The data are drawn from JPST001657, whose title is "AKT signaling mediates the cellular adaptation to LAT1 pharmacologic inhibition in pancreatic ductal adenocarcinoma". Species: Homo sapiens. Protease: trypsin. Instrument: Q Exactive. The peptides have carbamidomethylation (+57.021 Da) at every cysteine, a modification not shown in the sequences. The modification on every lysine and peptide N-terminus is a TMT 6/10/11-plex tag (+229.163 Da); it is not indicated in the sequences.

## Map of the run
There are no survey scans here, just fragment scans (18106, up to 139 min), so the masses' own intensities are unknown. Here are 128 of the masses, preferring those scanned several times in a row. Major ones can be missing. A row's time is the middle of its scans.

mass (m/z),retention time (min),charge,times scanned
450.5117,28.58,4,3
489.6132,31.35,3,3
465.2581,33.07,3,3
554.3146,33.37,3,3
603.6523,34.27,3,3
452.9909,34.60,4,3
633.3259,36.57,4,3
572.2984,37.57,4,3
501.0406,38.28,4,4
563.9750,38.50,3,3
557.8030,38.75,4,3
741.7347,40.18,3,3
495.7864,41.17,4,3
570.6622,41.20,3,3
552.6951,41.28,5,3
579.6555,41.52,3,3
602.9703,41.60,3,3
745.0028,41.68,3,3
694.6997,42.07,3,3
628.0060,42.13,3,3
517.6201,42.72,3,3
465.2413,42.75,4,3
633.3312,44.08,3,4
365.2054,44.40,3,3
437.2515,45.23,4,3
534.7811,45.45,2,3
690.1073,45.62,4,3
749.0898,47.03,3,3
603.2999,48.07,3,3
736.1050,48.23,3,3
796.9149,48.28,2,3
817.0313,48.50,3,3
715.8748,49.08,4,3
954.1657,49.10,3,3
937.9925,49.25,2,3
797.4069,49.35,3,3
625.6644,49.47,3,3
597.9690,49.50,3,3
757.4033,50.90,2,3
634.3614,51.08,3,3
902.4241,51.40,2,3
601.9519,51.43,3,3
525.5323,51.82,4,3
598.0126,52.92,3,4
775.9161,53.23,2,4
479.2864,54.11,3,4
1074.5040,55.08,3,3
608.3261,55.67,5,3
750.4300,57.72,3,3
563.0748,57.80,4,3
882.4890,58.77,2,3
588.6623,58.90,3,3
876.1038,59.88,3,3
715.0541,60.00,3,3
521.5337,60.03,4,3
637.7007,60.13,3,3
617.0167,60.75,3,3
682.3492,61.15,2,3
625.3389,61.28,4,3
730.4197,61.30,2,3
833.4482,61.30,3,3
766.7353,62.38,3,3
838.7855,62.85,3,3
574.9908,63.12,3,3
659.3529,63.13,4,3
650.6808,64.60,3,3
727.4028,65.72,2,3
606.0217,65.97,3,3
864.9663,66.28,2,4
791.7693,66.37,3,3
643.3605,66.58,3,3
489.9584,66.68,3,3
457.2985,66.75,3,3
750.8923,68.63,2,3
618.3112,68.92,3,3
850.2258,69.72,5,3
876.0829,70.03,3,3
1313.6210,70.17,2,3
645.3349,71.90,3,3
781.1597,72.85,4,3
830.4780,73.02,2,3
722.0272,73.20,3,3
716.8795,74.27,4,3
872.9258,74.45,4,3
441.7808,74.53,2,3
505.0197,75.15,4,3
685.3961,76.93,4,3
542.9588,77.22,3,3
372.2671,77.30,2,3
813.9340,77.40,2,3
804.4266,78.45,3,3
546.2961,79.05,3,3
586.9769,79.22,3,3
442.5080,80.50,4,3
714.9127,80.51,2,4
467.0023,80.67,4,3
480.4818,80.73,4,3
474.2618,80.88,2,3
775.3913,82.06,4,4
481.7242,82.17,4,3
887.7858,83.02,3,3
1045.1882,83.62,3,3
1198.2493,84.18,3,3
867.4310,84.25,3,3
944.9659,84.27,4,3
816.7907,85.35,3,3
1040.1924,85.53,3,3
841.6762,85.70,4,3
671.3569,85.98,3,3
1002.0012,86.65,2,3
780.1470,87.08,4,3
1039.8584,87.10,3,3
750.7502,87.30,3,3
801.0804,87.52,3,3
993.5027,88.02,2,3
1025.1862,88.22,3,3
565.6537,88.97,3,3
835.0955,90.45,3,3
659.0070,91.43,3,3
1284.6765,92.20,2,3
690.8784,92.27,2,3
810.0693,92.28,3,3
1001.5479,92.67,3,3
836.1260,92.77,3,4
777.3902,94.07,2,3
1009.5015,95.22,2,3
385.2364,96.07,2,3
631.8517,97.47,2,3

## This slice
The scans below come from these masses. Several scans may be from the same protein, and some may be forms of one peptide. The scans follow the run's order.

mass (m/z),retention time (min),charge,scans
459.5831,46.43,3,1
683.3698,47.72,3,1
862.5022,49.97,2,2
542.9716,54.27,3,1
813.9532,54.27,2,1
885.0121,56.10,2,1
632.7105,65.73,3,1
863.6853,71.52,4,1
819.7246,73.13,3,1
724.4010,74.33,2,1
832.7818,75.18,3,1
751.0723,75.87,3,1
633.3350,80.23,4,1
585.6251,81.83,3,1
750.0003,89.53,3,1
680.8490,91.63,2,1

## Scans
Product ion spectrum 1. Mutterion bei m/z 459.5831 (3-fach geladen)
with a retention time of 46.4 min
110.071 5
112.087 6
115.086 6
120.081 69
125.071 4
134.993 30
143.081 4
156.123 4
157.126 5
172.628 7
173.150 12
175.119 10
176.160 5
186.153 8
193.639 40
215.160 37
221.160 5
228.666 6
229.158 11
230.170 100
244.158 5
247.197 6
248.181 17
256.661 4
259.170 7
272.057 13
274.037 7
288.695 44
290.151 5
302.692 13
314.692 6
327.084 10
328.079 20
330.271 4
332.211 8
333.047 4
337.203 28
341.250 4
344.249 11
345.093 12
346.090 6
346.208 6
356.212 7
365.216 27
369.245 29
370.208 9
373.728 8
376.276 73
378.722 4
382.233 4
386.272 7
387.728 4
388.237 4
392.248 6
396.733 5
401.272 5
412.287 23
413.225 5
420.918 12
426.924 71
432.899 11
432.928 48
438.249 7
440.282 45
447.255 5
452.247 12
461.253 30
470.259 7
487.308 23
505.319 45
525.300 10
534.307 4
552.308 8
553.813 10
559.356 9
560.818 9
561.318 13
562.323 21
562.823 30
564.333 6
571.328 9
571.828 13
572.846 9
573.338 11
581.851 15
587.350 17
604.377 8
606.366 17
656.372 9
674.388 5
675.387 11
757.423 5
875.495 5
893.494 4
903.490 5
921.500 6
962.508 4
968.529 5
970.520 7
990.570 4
Explained peaks:
  112.087 immonium R-NH3
  120.081 immonium F
  193.639 b1(2+)
  229.158 b2(2+)
  230.170 cleaved tag
  244.158 y2-H2O(2+)
  302.692 b3(2+)
  337.203 b4-H3PO4(2+)
  376.276 y1
  386.272 b1
  387.728 b5-H3PO4(2+)
  426.924 prec-H3PO4(3+)
  440.282 b2-NH3
  447.255 y6-H3PO4(2+)
  452.247 b6-H3PO4(2+)
  487.308 y2-H2O
  505.319 y2
  587.350 b3-NH3
  604.377 b3
  606.366 y3
  675.387 y4-H3PO4
  893.494 y6-H3PO4
  903.490 b6-H3PO4
Likeliest peptide: RAFS(ph)TEK
Confidence in the match: very high, 99%

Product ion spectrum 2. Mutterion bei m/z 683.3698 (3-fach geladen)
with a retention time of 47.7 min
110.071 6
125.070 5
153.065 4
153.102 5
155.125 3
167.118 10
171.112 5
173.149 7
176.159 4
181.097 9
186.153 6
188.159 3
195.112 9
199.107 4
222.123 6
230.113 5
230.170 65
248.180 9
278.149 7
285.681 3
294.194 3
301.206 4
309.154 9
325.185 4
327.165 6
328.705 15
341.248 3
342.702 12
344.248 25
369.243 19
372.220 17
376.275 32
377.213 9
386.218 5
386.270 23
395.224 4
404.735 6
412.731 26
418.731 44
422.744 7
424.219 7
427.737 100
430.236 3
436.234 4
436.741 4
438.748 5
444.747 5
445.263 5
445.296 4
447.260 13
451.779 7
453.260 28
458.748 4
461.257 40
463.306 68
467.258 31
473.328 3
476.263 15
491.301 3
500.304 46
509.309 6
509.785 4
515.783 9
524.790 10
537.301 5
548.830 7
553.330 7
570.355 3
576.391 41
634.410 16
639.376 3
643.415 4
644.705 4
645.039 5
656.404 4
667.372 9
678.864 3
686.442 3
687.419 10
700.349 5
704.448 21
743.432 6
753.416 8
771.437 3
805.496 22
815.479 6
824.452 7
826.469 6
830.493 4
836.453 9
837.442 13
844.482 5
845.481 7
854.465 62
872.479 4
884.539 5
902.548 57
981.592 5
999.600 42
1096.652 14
Explained peaks:
  167.118 PP-CO internal
  171.112 PT-CO internal
  181.097 PT-H2O internal
  195.112 PP internal
  199.107 PT internal
  230.113 TQ internal
  230.170 cleaved tag
  285.681 b3(2+)
  309.154 PTQ-H2O internal
  327.165 PTQ internal
  342.702 b4(2+)
  376.275 y1
  377.213 b5-H2O(2+)
  386.218 b5(2+)
  386.270 b1
  424.219 PPTQ internal
  427.737 b6-H3PO4(2+)
  445.296 y2-H2O
  451.779 y6(2+)
  463.306 y2
  476.263 b7-H3PO4(2+)
  491.301 y7-H2O(2+)
  500.304 y7(2+)
  524.790 b8-H3PO4(2+)
  537.301 PPTQL internal
  548.830 y8(2+)
  553.330 b3-NH3
  570.355 b3
  576.391 y3
  667.372 b4-NH3
  686.442 y4-H2O
  687.419 y4-NH3
  704.448 y4
  753.416 b5-H2O
  805.496 y5
  854.465 b6-H3PO4
  884.539 y6-H2O
  902.548 y6
  981.592 y7-H2O
  999.600 y7
  1096.652 y8
Likeliest peptide: RPSNST(ph)PPPTQLSK
Confidence in the match: moderate, 80%
Other contenders: RPSNS(ph)TPPPTQLSK (very low, 15%)

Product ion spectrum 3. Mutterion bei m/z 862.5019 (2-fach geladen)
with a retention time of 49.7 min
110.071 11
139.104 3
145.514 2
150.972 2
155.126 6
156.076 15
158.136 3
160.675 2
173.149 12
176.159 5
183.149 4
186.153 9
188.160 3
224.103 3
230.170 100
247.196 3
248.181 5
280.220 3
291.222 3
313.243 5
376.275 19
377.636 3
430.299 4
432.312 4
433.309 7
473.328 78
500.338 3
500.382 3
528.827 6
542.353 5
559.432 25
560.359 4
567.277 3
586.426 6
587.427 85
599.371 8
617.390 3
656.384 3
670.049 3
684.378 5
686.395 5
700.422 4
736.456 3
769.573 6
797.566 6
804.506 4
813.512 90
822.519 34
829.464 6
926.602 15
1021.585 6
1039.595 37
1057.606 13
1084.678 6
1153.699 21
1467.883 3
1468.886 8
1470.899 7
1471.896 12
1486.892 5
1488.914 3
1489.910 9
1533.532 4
Explained peaks:
  230.170 cleaved tag
  376.275 y1
  473.328 y2
  542.353 y3-H3PO4
  559.432 a1
  587.427 b1
  599.371 y4-H3PO4
  700.422 y5-H3PO4
  769.573 a3
  797.566 b3
  813.512 prec-H3PO4(2+)
  829.464 y6-H3PO4
  926.602 b4
  1039.595 y8-H3PO4
  1084.678 b6
  1153.699 b7-H3PO4
Likeliest peptide: KPIETGS(ph)PK
Confidence in the match: high, 85%
Other contenders: KPIET(ph)GSPK (very low, 10%)

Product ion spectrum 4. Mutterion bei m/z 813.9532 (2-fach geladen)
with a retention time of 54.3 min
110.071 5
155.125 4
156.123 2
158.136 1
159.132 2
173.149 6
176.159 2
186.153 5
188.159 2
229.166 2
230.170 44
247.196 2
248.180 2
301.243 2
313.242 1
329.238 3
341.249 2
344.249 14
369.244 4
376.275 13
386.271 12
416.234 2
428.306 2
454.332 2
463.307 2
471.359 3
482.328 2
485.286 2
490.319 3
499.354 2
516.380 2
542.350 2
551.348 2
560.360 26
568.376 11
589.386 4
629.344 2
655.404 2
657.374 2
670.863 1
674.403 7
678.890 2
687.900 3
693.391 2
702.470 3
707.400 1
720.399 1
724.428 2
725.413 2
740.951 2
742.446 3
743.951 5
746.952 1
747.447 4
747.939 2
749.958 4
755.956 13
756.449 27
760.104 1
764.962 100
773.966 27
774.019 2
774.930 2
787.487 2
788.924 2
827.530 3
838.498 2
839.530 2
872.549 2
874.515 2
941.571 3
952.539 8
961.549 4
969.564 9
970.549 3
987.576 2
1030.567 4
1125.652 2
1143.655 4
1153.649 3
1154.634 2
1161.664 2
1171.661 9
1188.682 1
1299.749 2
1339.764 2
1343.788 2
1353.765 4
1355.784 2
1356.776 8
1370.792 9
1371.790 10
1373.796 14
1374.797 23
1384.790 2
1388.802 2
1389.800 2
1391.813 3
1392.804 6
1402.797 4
Explained peaks:
  230.170 cleaved tag
  376.275 y1
  386.271 b1
  463.307 y2
  471.359 a2
  482.328 b2-NH3
  485.286 b7-H3PO4(2+)
  499.354 b2
  542.350 y3-H2O
  560.360 y3
  568.376 b3-H3PO4
  655.404 b4-H3PO4
  657.374 y4-NH3
  674.403 y4
  742.446 b5-H3PO4
  764.962 prec-H3PO4(2+)
  787.487 y5
  874.515 y6
  961.549 y7
  969.564 b7-H3PO4
  1030.567 y8-H3PO4
  1143.655 y9-H3PO4
  1153.649 b9-H3PO4
Likeliest peptide: RLS(ph)SSLNPSK
Confidence in the match: high, 95%

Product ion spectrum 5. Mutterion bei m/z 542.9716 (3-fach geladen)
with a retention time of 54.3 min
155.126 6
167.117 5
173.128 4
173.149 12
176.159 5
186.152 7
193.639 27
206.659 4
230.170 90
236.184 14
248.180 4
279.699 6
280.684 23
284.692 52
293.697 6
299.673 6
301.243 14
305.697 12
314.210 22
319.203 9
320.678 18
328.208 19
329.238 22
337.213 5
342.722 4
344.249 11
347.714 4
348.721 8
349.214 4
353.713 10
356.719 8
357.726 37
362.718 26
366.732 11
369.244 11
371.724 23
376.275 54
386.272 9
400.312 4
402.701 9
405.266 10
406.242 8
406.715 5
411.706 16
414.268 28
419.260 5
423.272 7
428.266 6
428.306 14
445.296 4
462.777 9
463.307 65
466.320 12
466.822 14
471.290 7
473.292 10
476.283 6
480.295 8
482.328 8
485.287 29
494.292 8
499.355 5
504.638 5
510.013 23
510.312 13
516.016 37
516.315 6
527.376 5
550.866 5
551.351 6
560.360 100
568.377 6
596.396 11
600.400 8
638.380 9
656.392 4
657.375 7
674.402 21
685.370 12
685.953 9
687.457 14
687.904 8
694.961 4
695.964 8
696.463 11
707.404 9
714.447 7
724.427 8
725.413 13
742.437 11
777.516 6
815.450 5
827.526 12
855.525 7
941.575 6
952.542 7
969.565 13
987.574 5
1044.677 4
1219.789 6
Same neutral mass as scan 4, at another charge and at about the same time. Shared peaks include that scan's b1, b2, y1, y2, y3 and y4.
Explained peaks:
  193.639 b1(2+)
  230.170 cleaved tag
  280.684 y3(2+)
  284.692 b3-H3PO4(2+)
  328.208 b4-H3PO4(2+)
  371.724 b5-H3PO4(2+)
  376.275 y1
  386.272 b1
  411.706 b5-H2O(2+)
  428.266 b6-H3PO4(2+)
  445.296 y2-H2O
  463.307 y2
  482.328 b2-NH3
  485.287 b7-H3PO4(2+)
  499.355 b2
  510.312 prec-H3PO4(3+)
  560.360 y3
  568.377 b3-H3PO4
  656.392 y4-H2O
  657.375 y4-NH3
  674.402 y4
  742.437 b5-H3PO4
  855.525 b6-H3PO4
  969.565 b7-H3PO4
Likeliest peptide: RLS(ph)SSLNPSK
Confidence in the match: moderate, 75%
Other contenders: RLSS(ph)SLNPSK (very low, 20%); RLSSS(ph)LNPSK (very low, 5%)

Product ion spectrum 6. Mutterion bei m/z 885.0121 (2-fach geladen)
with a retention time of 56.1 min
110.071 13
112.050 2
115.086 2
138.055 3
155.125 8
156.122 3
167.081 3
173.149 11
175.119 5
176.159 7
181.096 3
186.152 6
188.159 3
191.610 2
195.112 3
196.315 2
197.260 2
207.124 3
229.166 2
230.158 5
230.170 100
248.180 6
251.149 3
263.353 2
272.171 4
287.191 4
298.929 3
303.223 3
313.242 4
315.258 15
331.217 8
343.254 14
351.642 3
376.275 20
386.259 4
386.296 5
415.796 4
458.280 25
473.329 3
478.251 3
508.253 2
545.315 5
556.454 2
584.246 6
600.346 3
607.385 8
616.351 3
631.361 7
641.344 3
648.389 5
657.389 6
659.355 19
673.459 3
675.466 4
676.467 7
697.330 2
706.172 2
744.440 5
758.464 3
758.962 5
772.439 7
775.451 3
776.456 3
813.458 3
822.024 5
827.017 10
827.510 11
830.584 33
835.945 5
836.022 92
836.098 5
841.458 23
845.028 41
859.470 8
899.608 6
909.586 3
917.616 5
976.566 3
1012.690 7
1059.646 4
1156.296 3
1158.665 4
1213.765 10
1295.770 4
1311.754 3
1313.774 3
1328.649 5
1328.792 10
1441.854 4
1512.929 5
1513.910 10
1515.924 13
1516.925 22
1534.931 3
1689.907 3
Explained peaks:
  230.170 cleaved tag
  315.258 a1
  343.254 b1
  376.275 y1
  458.280 b2
  545.315 b3
  607.385 y7-H3PO4(2+)
  631.361 a4
  641.344 b4-H2O
  648.389 b8-H3PO4(2+)
  659.355 b4
  744.440 a5
  772.439 b5
  830.584 y3
  836.022 prec-H3PO4(2+)
  841.458 b6-H3PO4
  899.608 y4-H3PO4
  1012.690 y5-H3PO4
  1213.765 y7-H3PO4
  1295.770 b8-H3PO4
  1328.792 y8-H3PO4
Likeliest peptide: IDSNIS(ph)PKK
Confidence in the match: very high, 99%

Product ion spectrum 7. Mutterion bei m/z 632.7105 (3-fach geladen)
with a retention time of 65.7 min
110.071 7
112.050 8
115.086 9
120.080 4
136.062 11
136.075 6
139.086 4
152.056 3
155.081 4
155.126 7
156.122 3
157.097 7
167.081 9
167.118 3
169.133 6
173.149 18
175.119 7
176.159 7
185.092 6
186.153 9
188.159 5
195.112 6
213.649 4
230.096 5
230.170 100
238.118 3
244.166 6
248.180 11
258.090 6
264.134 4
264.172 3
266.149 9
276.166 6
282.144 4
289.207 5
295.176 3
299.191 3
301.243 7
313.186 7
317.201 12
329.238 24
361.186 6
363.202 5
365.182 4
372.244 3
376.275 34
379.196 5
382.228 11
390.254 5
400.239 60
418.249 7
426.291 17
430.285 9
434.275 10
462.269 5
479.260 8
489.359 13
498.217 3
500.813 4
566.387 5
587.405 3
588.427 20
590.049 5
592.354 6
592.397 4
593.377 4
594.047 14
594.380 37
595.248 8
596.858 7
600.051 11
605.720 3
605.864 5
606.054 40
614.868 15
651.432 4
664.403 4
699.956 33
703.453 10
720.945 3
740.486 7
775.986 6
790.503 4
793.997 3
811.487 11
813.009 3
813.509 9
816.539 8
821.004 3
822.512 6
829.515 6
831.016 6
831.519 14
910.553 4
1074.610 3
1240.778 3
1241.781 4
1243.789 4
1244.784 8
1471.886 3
Explained peaks:
  230.170 cleaved tag
  289.207 a1
  317.201 b1
  376.275 y1
  400.239 b2-H3PO4
  489.359 y2
  498.217 b2
  587.405 y6(2+)
  588.427 y3
  600.051 prec-H3PO4(3+)
  605.864 b7-H3PO4(2+)
  651.432 y7(2+)
  699.956 y8(2+)
  703.453 y4
  811.487 PQKLD internal
  816.539 y5
  910.553 PQKLDV internal
Likeliest peptide: ST(ph)PQKLDVIK
Confidence in the match: very high, 98%

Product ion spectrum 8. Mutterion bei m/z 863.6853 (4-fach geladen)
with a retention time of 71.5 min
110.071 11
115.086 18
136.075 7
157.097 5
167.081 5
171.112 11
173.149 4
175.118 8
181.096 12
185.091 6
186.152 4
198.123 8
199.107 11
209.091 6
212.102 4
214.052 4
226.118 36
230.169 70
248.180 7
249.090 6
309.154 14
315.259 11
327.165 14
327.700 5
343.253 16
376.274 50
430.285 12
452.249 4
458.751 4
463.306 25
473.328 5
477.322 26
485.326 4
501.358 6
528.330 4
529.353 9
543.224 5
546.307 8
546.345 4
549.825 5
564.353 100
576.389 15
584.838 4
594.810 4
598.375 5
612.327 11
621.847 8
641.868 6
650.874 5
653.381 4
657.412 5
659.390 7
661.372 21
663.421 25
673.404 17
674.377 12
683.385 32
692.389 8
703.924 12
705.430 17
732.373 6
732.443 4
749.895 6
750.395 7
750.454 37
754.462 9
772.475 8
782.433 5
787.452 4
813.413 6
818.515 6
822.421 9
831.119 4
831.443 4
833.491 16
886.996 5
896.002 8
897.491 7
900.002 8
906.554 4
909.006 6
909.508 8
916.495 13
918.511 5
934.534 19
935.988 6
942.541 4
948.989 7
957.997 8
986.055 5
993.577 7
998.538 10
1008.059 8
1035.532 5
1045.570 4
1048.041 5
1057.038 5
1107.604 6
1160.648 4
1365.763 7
Explained peaks:
  230.169 cleaved tag
  309.154 TPQ-H2O internal
  315.259 a1
  327.165 TPQ internal
  343.253 b1
  376.274 y1
  430.285 b2
  477.322 y2
  501.358 a3
  529.353 b3
  546.345 y3-H2O
  549.825 b9-H3PO4(2+)
  564.353 y3
  612.327 y9(2+)
  641.868 b11-H3PO4(2+)
  663.421 y4
  673.404 b5
  692.389 b12-H3PO4(2+)
  732.373 b12-H2O(2+)
  732.443 y5-H2O
  750.454 y5
  754.462 b6-H2O
  772.475 b6
  833.491 y6-CH4SO
  897.491 y6
  934.534 y7-CH4SO
  942.541 b8-H3PO4
  998.538 y7
Likeliest peptide: LSVGSVTS(ph)RPSTPTLGT(ph)PTPQTM(ox)SVSTK
Confidence in the match: very low, 20%
Other contenders: LSVGSVTS(ph)RPST(ph)PTLGTPTPQTM(ox)SVSTK (very low, 20%); LSVGSVTS(ph)RPSTPTLGTPT(ph)PQTM(ox)SVSTK (very low, 15%); LSVGSVT(ph)SRPSTPTLGT(ph)PTPQTM(ox)SVSTK (very low, 10%); other (very low, 35%)

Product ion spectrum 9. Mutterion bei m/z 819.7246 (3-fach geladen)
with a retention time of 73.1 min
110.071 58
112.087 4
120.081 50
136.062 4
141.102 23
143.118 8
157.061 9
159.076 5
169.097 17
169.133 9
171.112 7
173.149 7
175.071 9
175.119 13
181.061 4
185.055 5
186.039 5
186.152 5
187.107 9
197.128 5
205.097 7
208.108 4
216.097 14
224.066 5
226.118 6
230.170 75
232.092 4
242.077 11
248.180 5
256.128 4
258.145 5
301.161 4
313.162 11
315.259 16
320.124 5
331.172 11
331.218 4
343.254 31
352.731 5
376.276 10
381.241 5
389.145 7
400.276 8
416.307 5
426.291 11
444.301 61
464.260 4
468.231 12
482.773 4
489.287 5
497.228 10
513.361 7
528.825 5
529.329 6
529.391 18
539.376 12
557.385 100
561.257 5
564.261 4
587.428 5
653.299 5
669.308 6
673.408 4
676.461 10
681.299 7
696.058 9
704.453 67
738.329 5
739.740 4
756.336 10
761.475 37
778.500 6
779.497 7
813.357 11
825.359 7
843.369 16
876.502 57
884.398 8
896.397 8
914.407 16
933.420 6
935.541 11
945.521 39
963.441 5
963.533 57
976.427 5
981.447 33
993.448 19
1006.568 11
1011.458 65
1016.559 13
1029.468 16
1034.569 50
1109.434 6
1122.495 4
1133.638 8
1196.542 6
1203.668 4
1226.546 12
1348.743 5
Explained peaks:
  110.071 immonium H
  112.087 immonium R-NH3
  120.081 immonium F
  141.102 PA-CO internal
  143.118 AV-CO internal
  157.061 SS-H2O internal
  159.076 SA internal
  169.097 PA internal
  171.112 AV internal
  175.071 SS internal
  175.119 y1
  205.097 FG internal
  226.118 QP internal
  230.170 cleaved tag
  256.128 PAS internal
  258.145 SAV internal
  315.259 a1
  320.124 FGN(deam) internal
  331.172 y3-H2O
  343.254 b1
  416.307 a2
  426.291 b2-H2O
  444.301 b2
  468.231 y4-H2O
  529.391 a3
  539.376 b3-H2O
  557.385 b3
  669.308 y6-H2O
  676.461 a4
  704.453 b4
  756.336 y7-H2O
  761.475 b5
  843.369 y8-H2O
  876.502 b6
  914.407 y9-H2O
  935.541 a7
  945.521 b7-H2O
  963.533 b7
  1006.568 a8
  1011.458 y10-H2O
  1016.559 b8-H2O
  1029.468 y10
  1034.569 b8
  1133.638 b9
  1226.546 y12-H3PO4
Likeliest peptide: LTIFGN(deam)SAVS(ph)QPASSSNHSSR
Confidence in the match: high, 85%
Other contenders: other (very low, 15%)

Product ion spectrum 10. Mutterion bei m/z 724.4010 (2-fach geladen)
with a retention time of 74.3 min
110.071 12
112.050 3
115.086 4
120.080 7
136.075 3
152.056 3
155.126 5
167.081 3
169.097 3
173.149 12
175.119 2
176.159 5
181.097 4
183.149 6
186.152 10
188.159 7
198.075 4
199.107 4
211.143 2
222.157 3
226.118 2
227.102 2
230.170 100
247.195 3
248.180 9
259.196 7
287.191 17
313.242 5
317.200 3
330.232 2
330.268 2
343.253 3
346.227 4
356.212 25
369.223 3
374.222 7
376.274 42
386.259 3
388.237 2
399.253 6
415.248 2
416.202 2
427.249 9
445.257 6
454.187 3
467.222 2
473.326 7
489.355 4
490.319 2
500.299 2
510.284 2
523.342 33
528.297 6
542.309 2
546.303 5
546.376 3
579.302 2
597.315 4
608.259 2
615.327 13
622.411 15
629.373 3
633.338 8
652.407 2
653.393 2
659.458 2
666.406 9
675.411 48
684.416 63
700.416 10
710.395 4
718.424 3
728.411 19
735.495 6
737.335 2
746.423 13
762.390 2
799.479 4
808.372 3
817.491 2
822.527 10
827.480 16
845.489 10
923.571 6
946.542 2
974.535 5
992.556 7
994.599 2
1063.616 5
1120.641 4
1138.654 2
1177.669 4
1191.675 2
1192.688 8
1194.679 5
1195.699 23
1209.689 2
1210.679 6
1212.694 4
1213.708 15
Explained peaks:
  120.080 immonium F
  230.170 cleaved tag
  259.196 a1
  287.191 b1
  356.212 b2-H3PO4
  376.274 y1
  427.249 b3-H3PO4
  454.187 b2
  523.342 y2
  528.297 b4-H3PO4
  608.259 b4-H2O
  615.327 b5-H3PO4
  622.411 y3
  675.411 prec-H3PO4(2+)
  728.411 b6-H3PO4
  735.495 y4
  808.372 b6-H2O
  822.527 y5
  827.480 b7-H3PO4
  923.571 y6
Likeliest peptide: GS(ph)ATSLVFK
Confidence in the match: high, 85%
Other contenders: GSAT(ph)SLVFK (very low, 10%)

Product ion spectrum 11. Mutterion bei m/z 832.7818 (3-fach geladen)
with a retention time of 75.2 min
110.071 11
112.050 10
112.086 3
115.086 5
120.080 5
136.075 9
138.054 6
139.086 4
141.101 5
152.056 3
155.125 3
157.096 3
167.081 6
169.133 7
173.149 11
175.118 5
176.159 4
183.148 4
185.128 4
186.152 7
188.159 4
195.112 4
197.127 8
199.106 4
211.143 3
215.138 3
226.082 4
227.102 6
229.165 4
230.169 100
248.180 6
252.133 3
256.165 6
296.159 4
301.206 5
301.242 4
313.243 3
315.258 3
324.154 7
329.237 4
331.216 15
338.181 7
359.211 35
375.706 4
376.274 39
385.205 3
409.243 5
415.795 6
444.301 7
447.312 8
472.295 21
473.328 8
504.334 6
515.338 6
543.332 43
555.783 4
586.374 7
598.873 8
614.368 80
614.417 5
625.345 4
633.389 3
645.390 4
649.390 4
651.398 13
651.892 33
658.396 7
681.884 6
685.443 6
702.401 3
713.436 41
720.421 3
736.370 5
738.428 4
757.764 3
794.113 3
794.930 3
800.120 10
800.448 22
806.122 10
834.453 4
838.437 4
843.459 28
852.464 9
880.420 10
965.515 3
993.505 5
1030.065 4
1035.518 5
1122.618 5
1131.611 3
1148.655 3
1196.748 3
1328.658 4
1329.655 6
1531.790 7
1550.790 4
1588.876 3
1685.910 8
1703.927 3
Explained peaks:
  112.086 immonium R-NH3
  120.080 immonium F
  169.133 VP-CO internal
  185.128 LA internal
  195.112 PP internal
  197.127 VP internal
  199.106 PE-CO internal
  215.138 LT internal
  227.102 PE internal
  230.169 cleaved tag
  256.165 LAA internal
  324.154 PPE internal
  331.216 a1
  359.211 b1
  376.274 y1
  444.301 a2
  472.295 b2
  504.334 y2
  515.338 a3
  543.332 b3
  586.374 a4
  614.368 b4
  625.345 y9-H3PO4(2+)
  633.389 y3-H2O
  651.398 y3
  681.884 y10-H3PO4(2+)
  685.443 a5
  713.436 b5
  720.421 y4-H3PO4
  794.930 y12-H3PO4(2+)
  800.120 prec-H3PO4(3+)
  800.448 prec-H3PO4(3+) 13C
  843.459 y13-H3PO4(2+)
  1329.655 y9-H2O
  1685.910 y13-H3PO4
Likeliest peptide: ELAAVPPELTGSRQS(ph)FQK
Confidence in the match: low, 40%
Other contenders: ELAAVPPELTGS(ph)RQSFQK (very low, 30%); ELAAVPPELT(ph)GSRQSFQK (very low, 25%)

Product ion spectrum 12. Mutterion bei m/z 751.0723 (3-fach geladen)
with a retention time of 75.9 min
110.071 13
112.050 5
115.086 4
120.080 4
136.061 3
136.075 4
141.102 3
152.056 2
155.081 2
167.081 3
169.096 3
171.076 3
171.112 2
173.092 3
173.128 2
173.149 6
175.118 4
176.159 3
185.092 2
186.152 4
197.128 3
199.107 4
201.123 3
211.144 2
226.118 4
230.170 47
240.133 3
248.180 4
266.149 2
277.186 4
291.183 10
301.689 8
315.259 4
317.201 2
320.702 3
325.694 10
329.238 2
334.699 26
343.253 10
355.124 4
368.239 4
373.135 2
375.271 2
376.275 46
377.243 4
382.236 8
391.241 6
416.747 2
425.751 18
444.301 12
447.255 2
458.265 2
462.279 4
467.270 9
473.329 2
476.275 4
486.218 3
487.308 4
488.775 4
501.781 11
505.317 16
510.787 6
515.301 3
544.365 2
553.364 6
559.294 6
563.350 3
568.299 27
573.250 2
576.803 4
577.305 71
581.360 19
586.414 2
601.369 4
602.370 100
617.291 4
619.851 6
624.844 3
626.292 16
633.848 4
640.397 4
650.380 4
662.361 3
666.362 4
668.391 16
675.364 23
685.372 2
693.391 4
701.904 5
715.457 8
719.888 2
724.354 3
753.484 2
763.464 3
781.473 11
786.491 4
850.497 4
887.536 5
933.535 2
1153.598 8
Explained peaks:
  110.071 immonium H
  155.081 TA-H2O internal
  173.092 TA internal
  173.128 SL-CO internal
  201.123 SL internal
  211.144 IP internal
  230.170 cleaved tag
  291.183 b3(2+)
  301.689 y3(2+)
  315.259 a1
  325.694 b4-H2O(2+)
  334.699 b4(2+)
  343.253 b1
  376.275 y1
  382.236 b5-H2O(2+)
  391.241 b5(2+)
  425.751 b6-H3PO4(2+)
  444.301 b2
  476.275 b7-H3PO4(2+)
  487.308 y2-H2O
  505.317 y2
  553.364 a3
  563.350 b3-H2O
  577.305 b9-H3PO4(2+)
  581.360 b3
  602.370 y3
  617.291 b9-H2O(2+)
  626.292 b9(2+)
  633.848 b10-H3PO4(2+)
  640.397 a4
  650.380 b4-H2O
  668.391 b4
  715.457 y4
  719.888 b12-H3PO4(2+)
  724.354 b11-H2O(2+)
  753.484 a5
  763.464 b5-H2O
  781.473 b5
  786.491 y5
  850.497 b6-H3PO4
  887.536 y6
  1153.598 b9-H3PO4
Likeliest peptide: LTHSLS(ph)TSDITAIPEK
Confidence in the match: high, 95%

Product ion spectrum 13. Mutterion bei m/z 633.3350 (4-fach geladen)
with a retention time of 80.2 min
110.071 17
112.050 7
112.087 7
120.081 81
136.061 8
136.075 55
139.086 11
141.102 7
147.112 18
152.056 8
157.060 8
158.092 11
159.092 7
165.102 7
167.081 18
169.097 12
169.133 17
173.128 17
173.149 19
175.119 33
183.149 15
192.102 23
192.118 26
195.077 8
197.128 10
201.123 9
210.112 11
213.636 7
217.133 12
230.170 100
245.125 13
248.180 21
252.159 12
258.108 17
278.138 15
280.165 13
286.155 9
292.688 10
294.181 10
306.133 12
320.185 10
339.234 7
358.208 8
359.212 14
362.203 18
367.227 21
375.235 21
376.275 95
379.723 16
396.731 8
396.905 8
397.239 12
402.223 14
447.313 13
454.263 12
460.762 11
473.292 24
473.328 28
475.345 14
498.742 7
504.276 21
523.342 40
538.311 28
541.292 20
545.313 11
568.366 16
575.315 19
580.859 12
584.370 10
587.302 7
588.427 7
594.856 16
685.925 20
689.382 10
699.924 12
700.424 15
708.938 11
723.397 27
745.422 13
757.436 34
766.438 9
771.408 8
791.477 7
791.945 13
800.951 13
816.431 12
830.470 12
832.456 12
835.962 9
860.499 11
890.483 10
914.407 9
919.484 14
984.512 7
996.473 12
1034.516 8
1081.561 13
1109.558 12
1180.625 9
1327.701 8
Explained peaks: nothing assigned
Likeliest peptide: no confident match

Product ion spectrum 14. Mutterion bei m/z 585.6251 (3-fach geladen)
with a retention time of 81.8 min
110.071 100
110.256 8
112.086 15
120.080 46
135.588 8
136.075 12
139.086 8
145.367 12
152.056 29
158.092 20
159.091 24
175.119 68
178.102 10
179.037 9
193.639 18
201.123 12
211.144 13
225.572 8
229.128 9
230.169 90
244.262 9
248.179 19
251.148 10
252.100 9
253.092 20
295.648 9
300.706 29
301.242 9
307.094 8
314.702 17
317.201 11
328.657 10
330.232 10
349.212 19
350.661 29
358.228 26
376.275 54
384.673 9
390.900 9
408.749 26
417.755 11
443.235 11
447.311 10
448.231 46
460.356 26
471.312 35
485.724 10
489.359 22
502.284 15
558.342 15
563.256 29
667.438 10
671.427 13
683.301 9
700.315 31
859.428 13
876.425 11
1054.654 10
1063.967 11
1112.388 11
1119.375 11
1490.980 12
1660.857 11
Explained peaks:
  110.071 immonium H
  112.086 immonium R-NH3
  120.080 immonium F
  158.092 y1-NH3
  159.091 immonium W
  175.119 y1
  193.639 b1(2+)
  230.169 cleaved tag
  314.702 b3(2+)
  349.212 b4-H3PO4(2+)
  350.661 y5(2+)
  448.231 y3
  563.256 y4
  700.315 y5
Likeliest peptide: RLES(ph)FLHDSWR
Confidence in the match: very high, 99%

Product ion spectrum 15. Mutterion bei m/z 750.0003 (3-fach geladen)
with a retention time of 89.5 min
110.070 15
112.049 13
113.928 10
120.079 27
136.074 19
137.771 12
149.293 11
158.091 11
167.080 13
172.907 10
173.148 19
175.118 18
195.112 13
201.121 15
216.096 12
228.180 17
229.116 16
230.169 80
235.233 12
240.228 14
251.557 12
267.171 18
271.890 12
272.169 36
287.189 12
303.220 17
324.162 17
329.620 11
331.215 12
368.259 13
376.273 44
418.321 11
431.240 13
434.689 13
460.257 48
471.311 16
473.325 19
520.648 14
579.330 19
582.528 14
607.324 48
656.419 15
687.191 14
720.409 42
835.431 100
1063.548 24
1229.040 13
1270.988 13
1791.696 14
Explained peaks: nothing assigned
Likeliest peptide: none found

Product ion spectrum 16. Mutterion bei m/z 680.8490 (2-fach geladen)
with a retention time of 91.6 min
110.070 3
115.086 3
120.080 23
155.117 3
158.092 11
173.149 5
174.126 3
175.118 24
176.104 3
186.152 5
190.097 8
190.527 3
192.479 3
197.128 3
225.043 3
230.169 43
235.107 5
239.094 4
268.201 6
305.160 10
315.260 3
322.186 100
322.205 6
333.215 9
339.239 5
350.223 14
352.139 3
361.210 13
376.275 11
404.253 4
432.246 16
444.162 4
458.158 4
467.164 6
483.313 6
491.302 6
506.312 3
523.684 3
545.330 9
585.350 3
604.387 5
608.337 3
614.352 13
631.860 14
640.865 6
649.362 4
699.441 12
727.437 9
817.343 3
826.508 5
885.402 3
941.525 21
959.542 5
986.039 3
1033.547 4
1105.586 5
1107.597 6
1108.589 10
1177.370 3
Explained peaks:
  120.080 immonium F
  158.092 y1-NH3
  175.118 y1
  230.169 cleaved tag
  305.160 y2-NH3
  322.186 y2
  333.215 a1
  361.210 b1
  404.253 a2
  432.246 b2
  545.330 b3
  614.352 b4-H3PO4
  631.860 prec-H3PO4(2+)
  649.362 y5
  727.437 b5-H3PO4
  826.508 b6-H3PO4
  941.525 b7-H3PO4
Likeliest peptide: MALS(ph)IVDFR
Confidence in the match: very high, 99%

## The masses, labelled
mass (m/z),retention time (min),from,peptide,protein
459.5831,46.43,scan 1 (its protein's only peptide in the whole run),RAFS(ph)TEK,ACTR10 (rests on one peptide)
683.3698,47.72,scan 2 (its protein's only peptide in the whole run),RPSNST(ph)PPPTQLSK (site uncertain),PPP2R5D (rests on one peptide)
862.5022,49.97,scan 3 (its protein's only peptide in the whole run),KPIETGS(ph)PK (site uncertain),SRSF11 (rests on one peptide)
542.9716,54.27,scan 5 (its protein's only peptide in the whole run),RLS(ph)SSLNPSK (site uncertain),ATR (rests on one peptide)
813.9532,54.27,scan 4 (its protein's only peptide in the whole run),RLS(ph)SSLNPSK,ATR (rests on one peptide)
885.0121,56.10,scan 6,IDSNIS(ph)PKK,ESF1
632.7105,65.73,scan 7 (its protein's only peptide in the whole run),ST(ph)PQKLDVIK,NEK9 (rests on one peptide)
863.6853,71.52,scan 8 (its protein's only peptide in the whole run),LSVGSVTS(ph)RPSTPTLGT(ph)PTPQTM(ox)SVSTK (only a guess),"TAF9, if the peptide is right (rests on one peptide)"
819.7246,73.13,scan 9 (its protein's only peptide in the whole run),LTIFGN(deam)SAVS(ph)QPASSSNHSSR,NEDD4 (rests on one peptide)
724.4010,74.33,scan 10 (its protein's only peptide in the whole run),GS(ph)ATSLVFK (site uncertain),PARG (rests on one peptide)
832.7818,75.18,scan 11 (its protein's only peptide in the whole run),ELAAVPPELTGSRQS(ph)FQK (site uncertain),DVL1P1 (or a close relative) (rests on one peptide)
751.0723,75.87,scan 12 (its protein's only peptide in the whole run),LTHSLS(ph)TSDITAIPEK,MDM4 (rests on one peptide)
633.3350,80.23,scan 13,unassigned,-
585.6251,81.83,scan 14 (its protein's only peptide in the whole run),RLES(ph)FLHDSWR,RPL7L1 (rests on one peptide)
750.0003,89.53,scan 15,unassigned,-
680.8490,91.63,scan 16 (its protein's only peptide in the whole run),MALS(ph)IVDFR,EEPD1 (rests on one peptide)